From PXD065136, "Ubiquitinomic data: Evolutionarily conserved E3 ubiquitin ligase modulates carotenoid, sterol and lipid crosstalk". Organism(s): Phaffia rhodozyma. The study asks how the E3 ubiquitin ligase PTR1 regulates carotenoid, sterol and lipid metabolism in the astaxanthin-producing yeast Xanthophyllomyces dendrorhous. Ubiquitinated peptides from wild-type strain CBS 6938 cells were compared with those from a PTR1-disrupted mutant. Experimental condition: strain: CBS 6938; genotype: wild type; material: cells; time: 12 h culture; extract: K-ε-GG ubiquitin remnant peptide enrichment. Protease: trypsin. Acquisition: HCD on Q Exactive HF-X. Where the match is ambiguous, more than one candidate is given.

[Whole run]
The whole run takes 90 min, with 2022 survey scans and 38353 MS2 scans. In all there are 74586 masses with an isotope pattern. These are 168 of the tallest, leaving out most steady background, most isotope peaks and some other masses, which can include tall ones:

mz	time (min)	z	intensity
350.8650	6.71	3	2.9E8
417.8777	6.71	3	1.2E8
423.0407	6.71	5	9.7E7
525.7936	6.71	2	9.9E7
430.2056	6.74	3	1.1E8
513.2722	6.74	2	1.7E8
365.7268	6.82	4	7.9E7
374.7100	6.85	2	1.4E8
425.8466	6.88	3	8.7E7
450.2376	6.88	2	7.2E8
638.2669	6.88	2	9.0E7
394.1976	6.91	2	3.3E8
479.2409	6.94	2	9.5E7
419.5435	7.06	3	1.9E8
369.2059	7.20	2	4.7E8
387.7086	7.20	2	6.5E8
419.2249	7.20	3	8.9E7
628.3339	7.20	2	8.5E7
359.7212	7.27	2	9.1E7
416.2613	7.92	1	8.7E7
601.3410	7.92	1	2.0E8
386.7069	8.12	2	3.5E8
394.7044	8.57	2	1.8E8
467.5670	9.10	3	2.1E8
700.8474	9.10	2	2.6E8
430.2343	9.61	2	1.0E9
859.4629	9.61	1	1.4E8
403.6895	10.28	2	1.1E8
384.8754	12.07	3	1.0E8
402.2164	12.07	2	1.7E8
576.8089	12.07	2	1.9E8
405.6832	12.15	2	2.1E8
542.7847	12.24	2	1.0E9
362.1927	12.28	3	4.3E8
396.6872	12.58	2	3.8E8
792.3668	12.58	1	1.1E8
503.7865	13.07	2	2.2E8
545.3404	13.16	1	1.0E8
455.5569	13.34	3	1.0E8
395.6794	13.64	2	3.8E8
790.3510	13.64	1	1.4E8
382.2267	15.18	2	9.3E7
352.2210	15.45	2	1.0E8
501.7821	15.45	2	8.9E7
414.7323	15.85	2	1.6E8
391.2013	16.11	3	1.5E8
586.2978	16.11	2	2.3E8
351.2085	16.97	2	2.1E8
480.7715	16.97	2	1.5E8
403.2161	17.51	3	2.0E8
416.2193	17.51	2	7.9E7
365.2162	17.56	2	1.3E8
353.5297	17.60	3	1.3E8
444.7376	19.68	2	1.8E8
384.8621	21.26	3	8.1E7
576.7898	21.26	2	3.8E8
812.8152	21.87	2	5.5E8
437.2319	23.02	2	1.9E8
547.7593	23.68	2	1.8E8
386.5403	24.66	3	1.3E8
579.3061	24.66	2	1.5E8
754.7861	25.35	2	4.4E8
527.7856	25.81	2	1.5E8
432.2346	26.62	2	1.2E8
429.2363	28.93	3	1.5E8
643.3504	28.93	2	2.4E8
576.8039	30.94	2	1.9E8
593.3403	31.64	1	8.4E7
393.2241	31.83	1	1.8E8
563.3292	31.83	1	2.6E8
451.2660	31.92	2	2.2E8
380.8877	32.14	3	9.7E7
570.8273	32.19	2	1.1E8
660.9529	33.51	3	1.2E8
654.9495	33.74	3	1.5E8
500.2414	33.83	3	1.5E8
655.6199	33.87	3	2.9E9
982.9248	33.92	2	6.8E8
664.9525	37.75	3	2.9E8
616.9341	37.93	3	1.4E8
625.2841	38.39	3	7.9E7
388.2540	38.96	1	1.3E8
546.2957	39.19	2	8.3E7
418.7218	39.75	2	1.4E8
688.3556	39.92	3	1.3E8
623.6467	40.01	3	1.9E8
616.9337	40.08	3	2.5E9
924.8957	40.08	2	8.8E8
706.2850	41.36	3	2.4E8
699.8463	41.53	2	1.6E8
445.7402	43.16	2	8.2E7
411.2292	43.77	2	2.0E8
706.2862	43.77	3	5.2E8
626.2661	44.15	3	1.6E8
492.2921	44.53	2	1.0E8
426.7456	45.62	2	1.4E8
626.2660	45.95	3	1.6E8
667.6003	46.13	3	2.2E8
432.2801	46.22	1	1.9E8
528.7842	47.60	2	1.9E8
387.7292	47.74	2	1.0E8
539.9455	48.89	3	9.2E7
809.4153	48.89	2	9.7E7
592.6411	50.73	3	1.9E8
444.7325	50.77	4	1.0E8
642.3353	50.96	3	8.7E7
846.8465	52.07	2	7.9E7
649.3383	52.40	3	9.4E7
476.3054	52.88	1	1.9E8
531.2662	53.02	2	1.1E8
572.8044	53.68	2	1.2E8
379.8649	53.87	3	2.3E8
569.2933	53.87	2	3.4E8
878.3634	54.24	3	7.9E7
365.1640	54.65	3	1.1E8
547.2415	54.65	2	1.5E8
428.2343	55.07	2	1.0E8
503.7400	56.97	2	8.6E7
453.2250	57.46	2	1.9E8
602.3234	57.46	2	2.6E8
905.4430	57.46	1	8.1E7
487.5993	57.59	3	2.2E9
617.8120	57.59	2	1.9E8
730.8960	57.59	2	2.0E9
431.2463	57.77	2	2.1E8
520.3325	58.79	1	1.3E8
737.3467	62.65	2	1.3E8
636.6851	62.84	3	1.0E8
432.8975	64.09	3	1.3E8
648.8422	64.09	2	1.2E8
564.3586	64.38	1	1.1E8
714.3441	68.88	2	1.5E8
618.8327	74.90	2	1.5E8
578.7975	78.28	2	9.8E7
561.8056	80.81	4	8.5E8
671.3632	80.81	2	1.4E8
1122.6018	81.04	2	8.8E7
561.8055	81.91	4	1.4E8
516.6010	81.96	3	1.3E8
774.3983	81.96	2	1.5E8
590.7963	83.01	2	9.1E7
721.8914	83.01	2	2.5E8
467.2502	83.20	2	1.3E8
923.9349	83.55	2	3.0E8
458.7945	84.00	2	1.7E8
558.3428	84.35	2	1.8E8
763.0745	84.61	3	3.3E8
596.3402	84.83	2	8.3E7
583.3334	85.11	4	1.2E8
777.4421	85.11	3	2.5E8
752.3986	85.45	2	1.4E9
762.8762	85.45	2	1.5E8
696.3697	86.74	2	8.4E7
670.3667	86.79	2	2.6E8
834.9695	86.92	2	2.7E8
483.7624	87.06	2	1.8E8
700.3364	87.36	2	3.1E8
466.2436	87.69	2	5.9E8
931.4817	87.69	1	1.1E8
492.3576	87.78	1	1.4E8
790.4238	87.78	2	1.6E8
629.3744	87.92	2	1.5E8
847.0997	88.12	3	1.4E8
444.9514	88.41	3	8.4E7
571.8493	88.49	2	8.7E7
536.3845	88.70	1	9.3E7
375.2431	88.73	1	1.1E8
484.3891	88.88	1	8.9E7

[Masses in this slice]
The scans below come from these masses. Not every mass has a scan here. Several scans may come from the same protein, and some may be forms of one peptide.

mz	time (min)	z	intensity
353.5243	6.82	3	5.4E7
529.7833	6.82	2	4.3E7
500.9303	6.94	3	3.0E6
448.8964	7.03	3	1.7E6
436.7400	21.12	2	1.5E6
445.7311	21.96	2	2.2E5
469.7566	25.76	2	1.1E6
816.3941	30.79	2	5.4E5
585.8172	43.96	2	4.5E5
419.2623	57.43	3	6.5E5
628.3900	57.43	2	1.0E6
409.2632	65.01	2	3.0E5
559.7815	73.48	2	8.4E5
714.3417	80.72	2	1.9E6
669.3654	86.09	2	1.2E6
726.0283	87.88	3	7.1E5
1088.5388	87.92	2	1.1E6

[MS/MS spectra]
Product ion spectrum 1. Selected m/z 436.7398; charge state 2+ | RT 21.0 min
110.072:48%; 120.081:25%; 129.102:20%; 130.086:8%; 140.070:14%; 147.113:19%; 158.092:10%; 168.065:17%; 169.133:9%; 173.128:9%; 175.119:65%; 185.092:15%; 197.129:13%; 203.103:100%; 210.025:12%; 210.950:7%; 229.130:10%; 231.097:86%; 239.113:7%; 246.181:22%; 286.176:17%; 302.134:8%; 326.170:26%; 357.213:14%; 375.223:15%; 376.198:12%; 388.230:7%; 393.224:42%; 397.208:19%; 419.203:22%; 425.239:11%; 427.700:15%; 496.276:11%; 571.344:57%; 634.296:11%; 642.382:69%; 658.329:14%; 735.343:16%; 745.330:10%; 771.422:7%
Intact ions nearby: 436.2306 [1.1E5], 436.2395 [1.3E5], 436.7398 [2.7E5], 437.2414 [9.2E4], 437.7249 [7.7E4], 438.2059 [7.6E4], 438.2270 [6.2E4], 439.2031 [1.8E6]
Annotation: y1 +K = 147.11 | y2 +V = 246.18 | y3 +E = 375.22 | y5 +PV = 571.34 | y5++ = 286.18 | y6 +A = 642.38 | y7 +E = 771.42 | b2 +TE = 231.10 | b3 +A = 302.13 | y1-H2O = 129.10 | y1-NH3 = 130.09 | y3-H2O = 357.21 | a2 = 203.10 | internal PV-CO = 169.13 | internal PV = 197.13 | internal PVE = 326.17 | internal EAPV = 397.21 | internal PVEV = 425.24
First choice: TEAPVEVK (very strong, 99%)

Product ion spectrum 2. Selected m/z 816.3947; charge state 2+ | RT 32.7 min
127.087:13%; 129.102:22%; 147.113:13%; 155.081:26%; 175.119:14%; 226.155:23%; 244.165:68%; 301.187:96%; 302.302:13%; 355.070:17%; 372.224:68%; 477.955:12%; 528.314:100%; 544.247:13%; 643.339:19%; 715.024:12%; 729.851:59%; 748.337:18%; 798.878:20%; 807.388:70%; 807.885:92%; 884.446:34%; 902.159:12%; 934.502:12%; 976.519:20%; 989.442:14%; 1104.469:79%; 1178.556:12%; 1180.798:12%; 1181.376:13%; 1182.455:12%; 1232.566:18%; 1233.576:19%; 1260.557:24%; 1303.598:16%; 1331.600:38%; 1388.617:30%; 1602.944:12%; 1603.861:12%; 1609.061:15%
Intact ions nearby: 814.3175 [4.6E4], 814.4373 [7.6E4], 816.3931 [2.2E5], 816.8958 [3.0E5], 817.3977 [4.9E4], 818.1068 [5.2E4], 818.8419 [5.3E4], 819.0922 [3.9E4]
Annotation: none
First choice: no reliable match

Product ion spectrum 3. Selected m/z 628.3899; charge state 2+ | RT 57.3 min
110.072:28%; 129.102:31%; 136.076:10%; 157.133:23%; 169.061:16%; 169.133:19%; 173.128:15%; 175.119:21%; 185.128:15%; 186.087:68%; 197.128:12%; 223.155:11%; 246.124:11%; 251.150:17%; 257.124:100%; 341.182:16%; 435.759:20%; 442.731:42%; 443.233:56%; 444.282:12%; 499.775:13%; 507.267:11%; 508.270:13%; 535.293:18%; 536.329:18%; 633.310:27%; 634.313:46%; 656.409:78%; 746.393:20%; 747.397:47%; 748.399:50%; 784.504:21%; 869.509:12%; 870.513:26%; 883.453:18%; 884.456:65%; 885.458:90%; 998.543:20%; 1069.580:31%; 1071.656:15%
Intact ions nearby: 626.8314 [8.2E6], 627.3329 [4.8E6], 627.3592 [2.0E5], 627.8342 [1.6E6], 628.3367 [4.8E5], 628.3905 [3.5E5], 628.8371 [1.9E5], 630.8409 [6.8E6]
Annotation: y1 +R = 175.12 | y6 = 656.41 | y7 +K = 784.50 | y10 +SSL = 1071.66 | y10++ = 536.33 | b2 +AL = 185.13 | b4-H2O = 341.18 | a2 = 157.13
First choice: ALSSLKPALISR (strong, 90%)

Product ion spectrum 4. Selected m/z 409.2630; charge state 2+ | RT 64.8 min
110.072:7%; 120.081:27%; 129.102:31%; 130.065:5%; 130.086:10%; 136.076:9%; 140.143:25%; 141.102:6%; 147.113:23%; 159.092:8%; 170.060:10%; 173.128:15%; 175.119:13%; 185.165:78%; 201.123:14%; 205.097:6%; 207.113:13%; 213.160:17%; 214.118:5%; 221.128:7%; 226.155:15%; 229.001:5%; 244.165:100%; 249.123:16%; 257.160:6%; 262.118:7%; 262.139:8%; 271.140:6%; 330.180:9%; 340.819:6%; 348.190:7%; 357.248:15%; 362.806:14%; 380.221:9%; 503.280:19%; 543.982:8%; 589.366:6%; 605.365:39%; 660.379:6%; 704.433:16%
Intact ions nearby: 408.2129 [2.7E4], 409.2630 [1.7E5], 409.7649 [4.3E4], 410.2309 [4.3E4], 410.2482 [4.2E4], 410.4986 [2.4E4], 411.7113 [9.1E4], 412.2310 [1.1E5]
Annotation: y1 +K = 147.11 | y2 +P = 244.17 | y3 +L = 357.25 | y5 +TF = 605.37 | y6 +V = 704.43 | b2 +IV = 213.16 | y1-H2O = 129.10 | y1-NH3 = 130.09 | y2-H2O = 226.16 | a2 = 185.17 | internal VT-CO = 173.13 | internal VT = 201.12 | internal TF-CO = 221.13 | internal TF = 249.12 | internal VTF-H2O = 330.18 | internal VTF = 348.19 | imm F = 120.08
First choice: IVTFLPK (strong, 85%); else none of these (very weak, 15%)

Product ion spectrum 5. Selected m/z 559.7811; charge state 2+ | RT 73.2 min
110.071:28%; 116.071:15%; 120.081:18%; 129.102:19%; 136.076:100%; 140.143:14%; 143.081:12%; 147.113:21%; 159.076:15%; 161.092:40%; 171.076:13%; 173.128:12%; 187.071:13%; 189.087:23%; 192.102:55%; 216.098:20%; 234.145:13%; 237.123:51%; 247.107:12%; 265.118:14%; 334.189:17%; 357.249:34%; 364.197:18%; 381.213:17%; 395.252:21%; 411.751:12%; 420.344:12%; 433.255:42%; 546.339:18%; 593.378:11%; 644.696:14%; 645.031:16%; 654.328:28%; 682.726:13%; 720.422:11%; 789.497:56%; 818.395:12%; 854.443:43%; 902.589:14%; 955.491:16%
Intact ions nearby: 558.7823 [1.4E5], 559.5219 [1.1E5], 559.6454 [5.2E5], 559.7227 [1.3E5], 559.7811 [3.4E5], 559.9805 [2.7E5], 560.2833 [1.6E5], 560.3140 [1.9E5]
Annotation: y1 +K = 147.11 | y2 +S = 234.15 | y3 +F = 381.21 | y5 +C(cam)L = 654.33 | y7 +SI = 854.44 | y8 +T = 955.49 | b2 +YT = 265.12 | y1-H2O = 129.10 | b2-H2O = 247.11 | a2 = 237.12 | imm F = 120.08 | imm Y = 136.08
First choice: YTSIC(cam)LFSK (very strong, 99%)

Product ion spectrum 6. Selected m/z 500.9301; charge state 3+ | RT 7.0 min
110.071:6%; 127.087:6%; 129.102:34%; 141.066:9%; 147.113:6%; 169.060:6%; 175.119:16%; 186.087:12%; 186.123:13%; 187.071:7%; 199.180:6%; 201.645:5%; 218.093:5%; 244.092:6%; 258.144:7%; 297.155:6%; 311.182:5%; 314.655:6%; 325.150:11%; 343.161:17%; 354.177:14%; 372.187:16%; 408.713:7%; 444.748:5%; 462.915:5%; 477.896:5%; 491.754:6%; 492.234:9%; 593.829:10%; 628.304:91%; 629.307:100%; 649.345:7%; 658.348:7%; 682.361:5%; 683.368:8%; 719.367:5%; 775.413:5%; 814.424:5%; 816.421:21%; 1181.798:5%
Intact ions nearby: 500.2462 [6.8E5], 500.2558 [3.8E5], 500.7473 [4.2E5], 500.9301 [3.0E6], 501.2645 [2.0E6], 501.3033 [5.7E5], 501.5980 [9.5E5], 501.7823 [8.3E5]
Annotation: y1 +R = 175.12 | y3++ +VK = 201.65 | y6 +SDD = 719.37 | y7 +P = 816.42 | y7++ = 408.71 | y9++ +K(gg)K = 593.83 | y10++ +E = 658.35 | b2 +AN = 186.09 | y10-H2O++ = 649.35 | b2-NH3 = 169.06
First choice: ANEK(gg)KPSDDVKR (moderate, 65%); else ANEKK(gg)PSDDVKR (very weak, 35%)

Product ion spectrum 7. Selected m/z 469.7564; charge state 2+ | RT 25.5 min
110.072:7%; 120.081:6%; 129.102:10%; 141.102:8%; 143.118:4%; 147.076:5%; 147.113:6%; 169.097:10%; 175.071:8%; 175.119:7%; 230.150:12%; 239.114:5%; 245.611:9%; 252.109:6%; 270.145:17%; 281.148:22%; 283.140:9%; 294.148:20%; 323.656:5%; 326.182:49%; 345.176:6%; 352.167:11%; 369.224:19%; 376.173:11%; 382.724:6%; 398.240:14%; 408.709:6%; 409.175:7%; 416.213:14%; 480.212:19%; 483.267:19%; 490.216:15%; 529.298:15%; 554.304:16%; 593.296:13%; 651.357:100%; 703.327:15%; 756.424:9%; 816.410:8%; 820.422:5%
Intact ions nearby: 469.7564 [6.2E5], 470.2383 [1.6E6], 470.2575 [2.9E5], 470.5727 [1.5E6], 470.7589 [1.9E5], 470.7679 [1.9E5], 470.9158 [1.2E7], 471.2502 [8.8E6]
Annotation: y1 +R = 175.12 | y3 +PP = 369.22 | y4 +N = 483.27 | y5 +A = 554.30 | y6 +P = 651.36 | y6++ = 326.18 | y7++ +L = 382.72 | b2 +SS = 175.07 | b3-H2O = 270.15 | a2 = 147.08 | internal PA-CO = 141.10 | internal PA = 169.10 | internal PAN = 283.14
First choice: SSLPANPPR (very strong, 99%)
Looks chimeric with: THHNVGGLLADM(ox)K/3 at m/z 470.24, with y1 = 147.11 | b2 = 239.11 | y2 = 294.15 | b3 = 376.17 | y3 = 409.18 | y4 = 480.21 | b4 = 490.22 | y5 = 593.30 | b7 = 703.33 | b8 = 816.41 | y8 = 820.42

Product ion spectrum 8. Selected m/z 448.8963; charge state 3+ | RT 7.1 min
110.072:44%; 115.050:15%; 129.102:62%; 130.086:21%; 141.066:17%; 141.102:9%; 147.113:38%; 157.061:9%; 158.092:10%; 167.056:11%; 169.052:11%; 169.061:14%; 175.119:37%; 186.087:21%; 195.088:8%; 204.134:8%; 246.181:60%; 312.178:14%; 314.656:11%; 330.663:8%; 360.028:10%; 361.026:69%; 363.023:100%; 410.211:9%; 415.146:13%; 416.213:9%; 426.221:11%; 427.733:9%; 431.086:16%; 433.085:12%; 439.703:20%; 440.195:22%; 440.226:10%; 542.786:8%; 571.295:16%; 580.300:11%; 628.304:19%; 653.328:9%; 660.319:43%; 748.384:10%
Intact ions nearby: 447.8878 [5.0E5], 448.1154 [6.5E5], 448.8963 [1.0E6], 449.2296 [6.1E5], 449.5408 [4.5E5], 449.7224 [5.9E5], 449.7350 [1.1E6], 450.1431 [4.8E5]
Annotation: y1 +K = 147.11 | y2 +V = 246.18 | y6 = 660.32 | y6++ = 330.66 | y9++ +EK(gg)K = 580.30 | b2 +AN = 186.09 | y1-H2O = 129.10 | y1-NH3 = 130.09 | y9-H2O++ = 571.30 | b2-NH3 = 169.06 | b7-H2O++ = 426.22 | a2 = 158.09 | internal PSDD = 415.15
First choice: ANEK(gg)KPSDDVK (weak, 45%); else ANEKK(gg)PSDDVK (weak, 45%)

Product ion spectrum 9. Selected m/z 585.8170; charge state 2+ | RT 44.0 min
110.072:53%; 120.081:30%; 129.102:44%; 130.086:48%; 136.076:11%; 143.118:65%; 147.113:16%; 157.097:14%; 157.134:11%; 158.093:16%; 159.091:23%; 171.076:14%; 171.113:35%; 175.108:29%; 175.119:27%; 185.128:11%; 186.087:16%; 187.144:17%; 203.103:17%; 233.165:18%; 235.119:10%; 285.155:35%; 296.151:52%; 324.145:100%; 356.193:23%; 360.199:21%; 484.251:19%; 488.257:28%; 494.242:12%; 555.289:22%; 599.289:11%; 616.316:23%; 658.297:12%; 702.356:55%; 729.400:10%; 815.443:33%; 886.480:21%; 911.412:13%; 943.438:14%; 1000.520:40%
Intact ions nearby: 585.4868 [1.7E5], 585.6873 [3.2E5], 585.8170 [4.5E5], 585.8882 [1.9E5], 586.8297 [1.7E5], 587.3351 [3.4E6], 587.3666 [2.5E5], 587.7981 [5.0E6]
Annotation: y1 +K = 147.11 | y4 +HAE = 484.25 | y5 +A = 555.29 | y6 +F = 702.36 | y7 +L = 815.44 | y8 +A = 886.48 | y9 +N = 1000.52 | b2 +AV = 171.11 | b3 +N = 285.16 | b4 +A = 356.19 | y1-H2O = 129.10 | y1-NH3 = 130.09 | a2 = 143.12 | internal AL-CO = 157.13 | internal NA-CO = 158.09 | internal AL = 185.13 | internal NA = 186.09 | imm H = 110.07 | imm F = 120.08
First choice: AVNALFAHAEK (very strong, 99%)

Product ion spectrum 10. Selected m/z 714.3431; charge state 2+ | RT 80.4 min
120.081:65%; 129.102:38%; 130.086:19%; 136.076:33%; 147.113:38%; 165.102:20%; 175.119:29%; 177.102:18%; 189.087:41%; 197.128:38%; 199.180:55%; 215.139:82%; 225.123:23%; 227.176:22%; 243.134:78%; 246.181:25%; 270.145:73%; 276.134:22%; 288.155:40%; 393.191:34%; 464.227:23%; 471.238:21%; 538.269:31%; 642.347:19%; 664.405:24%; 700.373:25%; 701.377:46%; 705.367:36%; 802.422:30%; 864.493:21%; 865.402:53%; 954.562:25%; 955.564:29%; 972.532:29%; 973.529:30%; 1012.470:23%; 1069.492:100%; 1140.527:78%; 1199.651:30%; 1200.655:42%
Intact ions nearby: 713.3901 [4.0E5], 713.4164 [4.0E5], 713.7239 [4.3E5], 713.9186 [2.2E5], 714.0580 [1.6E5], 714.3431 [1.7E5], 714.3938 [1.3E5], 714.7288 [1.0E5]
Annotation: y1 +R = 175.12 | y3 +SM = 393.19 | y4 +A = 464.23 | y6 +QL = 705.37 | y7 +C(cam) = 865.40 | y8 +F = 1012.47 | y9 +G = 1069.49 | y10 +A = 1140.53 | b2 +TS = 189.09 | b3 +V = 288.16 | b3-H2O = 270.15 | internal AGF = 276.13 | imm F = 120.08
First choice: TSVAGFC(cam)QLASMR (very strong, 99%)

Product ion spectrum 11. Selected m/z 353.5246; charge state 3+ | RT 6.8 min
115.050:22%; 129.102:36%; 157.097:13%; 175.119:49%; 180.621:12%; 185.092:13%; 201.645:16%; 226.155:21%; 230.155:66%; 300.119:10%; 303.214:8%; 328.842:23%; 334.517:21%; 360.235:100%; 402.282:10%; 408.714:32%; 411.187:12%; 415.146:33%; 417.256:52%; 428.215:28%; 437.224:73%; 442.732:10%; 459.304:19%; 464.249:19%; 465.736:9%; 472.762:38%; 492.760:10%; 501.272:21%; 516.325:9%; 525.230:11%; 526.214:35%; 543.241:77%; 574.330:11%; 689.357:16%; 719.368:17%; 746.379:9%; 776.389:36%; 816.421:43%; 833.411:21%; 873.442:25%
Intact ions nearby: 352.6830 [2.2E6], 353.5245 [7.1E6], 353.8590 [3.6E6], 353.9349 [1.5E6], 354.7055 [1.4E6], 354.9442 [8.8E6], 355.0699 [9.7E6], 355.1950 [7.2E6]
Annotation: y1 +R = 175.12 | y2 +K(gg) = 417.26 | y3 +V = 516.33 | y5 +DD = 746.38 | y6 +S = 833.41 | y7++ +P = 465.74 | b2 +KP = 226.16 | b3++ +S = 157.10 | b4 +D = 428.22 | b5 +D = 543.24 | b4-NH3 = 411.19 | b5-H2O = 525.23 | b5-NH3 = 526.21 | internal PSD = 300.12 | internal PSDD = 415.15
First choice: KPSDDVK(gg)R (very strong, 99%)

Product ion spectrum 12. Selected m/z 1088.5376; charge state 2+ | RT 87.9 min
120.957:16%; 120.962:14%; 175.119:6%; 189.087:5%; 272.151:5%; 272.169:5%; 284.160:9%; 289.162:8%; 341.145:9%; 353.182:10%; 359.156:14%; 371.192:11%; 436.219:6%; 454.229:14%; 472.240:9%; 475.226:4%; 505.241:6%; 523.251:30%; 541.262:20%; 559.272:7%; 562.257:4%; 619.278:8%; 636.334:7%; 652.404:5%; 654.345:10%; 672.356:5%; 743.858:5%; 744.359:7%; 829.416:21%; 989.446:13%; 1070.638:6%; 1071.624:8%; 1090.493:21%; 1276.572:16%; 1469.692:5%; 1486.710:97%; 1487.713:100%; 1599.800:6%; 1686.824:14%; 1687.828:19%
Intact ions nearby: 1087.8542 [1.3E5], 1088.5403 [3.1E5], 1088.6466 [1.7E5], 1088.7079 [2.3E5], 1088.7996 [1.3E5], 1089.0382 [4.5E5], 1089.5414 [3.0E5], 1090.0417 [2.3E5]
Annotation: y1 +R = 175.12 | y3 +GG = 289.16 | y5 +GE = 475.23 | y6 +S = 562.26 | y7 +G = 619.28 | y9 +PL = 829.42 | y10 +C(cam) = 989.45 | y11 +T = 1090.49 | y12 +W = 1276.57 | y14 +PL = 1486.71 | y14++ = 743.86 | y15 +L = 1599.80 | y16 +S = 1686.82 | b2 +TS = 189.09 | y14-NH3 = 1469.69 | b4-H2O = 359.16 | b5-H2O = 472.24 | b6-H2O = 559.27 | b7-H2O = 672.36 | internal PLGSGE = 541.26 | y14++ isotope = 744.36 | y14 isotope = 1487.71 | y16 isotope = 1687.83
First choice: TSTSISLPLWTC(cam)PLGSGEGGR (very strong, 99%)

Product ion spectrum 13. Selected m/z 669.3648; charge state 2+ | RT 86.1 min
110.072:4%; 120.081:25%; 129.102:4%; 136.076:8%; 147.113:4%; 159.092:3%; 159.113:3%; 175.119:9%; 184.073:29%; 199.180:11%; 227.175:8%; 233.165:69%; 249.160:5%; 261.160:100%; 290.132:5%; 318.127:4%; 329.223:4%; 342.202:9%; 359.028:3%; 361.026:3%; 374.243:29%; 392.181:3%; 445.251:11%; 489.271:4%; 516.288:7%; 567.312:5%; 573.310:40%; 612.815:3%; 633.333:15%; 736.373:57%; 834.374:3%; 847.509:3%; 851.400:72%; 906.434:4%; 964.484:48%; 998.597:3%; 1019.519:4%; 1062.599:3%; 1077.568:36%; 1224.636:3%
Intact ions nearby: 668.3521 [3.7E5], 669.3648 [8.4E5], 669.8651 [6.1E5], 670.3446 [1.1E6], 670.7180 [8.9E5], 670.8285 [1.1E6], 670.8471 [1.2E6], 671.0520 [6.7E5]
Annotation: y1 +R = 175.12 | y4 +GNV = 445.25 | y5 +A = 516.29 | y6 +G = 573.31 | y7 +Y = 736.37 | y8 +D = 851.40 | y9 +L = 964.48 | y10 +L = 1077.57 | y11 +F = 1224.64 | b2 +LF = 261.16 | b3 +L = 374.24 | y8-NH3 = 834.37 | a2 = 233.17 | internal LL-CO = 199.18 | internal LL = 227.18 | internal LLD = 342.20 | internal LDY = 392.18 | internal FLLD = 489.27 | imm F = 120.08 | imm Y = 136.08
First choice: LFLLDYGAGNVR (very strong, 99%)

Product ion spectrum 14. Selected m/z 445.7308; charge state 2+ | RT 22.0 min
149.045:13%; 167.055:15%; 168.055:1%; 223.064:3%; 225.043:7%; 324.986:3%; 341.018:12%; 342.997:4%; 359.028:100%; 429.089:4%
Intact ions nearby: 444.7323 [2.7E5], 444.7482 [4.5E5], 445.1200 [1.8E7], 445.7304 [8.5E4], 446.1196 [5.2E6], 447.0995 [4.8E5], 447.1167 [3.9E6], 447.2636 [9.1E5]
Annotation: none
First choice: C(cam)HGLIYK (weak, 60%); else none of these (weak, 40%)

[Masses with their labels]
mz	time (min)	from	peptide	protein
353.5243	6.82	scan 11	KPSDDVK(gg)R	Synaptic vesicle transporter SVOP and related transporters (Major facilitator superfamily) (A0A0F7SF31)
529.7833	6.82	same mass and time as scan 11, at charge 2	KPSDDVK(gg)R	Synaptic vesicle transporter SVOP and related transporters (Major facilitator superfamily) (A0A0F7SF31)
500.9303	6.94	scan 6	ANEK(gg)KPSDDVKR (site uncertain)	Synaptic vesicle transporter SVOP and related transporters (Major facilitator superfamily) (A0A0F7SF31)
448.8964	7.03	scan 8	ANEK(gg)KPSDDVK (site uncertain)	Synaptic vesicle transporter SVOP and related transporters (Major facilitator superfamily) (A0A0F7SF31)
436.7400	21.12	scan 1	TEAPVEVK	Ribosomal protein l1 (A0A0F7SL31)
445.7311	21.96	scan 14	C(cam)HGLIYK (uncertain)	Uncharacterized protein family UPF0662 (A0A0F7SPV6), if the peptide is right
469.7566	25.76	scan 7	SSLPANPPR	Ribosomal protein l1 (A0A0F7SL31)
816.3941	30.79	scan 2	not assigned	-
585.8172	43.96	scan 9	AVNALFAHAEK	Ribosomal protein l1 (A0A0F7SL31)
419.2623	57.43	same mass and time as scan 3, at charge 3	ALSSLKPALISR	Ribosomal protein l1 (A0A0F7SL31)
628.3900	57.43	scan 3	ALSSLKPALISR	Ribosomal protein l1 (A0A0F7SL31)
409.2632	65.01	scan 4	IVTFLPK	Ribosomal protein l1 (A0A0F7SL31)
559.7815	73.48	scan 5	YTSIC(cam)LFSK	Ribosomal protein l1 (A0A0F7SL31)
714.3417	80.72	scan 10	TSVAGFC(cam)QLASMR	Uncharacterized protein family UPF0662 (A0A0F7SPV6)
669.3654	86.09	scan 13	LFLLDYGAGNVR	Imidazoleglycerol phosphate synthase (A0A0F7SEN8)
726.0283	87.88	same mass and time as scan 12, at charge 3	TSTSISLPLWTC(cam)PLGSGEGGR	Ribosomal protein l1 (A0A0F7SL31)
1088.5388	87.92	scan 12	TSTSISLPLWTC(cam)PLGSGEGGR	Ribosomal protein l1 (A0A0F7SL31)

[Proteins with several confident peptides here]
- Scans 1, 3, 4, 5, 7, 9 and 12: 7 peptides of Ribosomal protein l1 (A0A0F7SL31, Phaffia rhodozyma). These scans cover residues 2-22, 39-49, 97-105, 158-164, 259-279 and 356-363 of its 416 residues.
- Scans 6, 8 and 11: 3 peptides of Synaptic vesicle transporter SVOP and related transporters (Major facilitator superfamily) (A0A0F7SF31, Phaffia rhodozyma). These scans cover residues 2-13 of its 523 residues.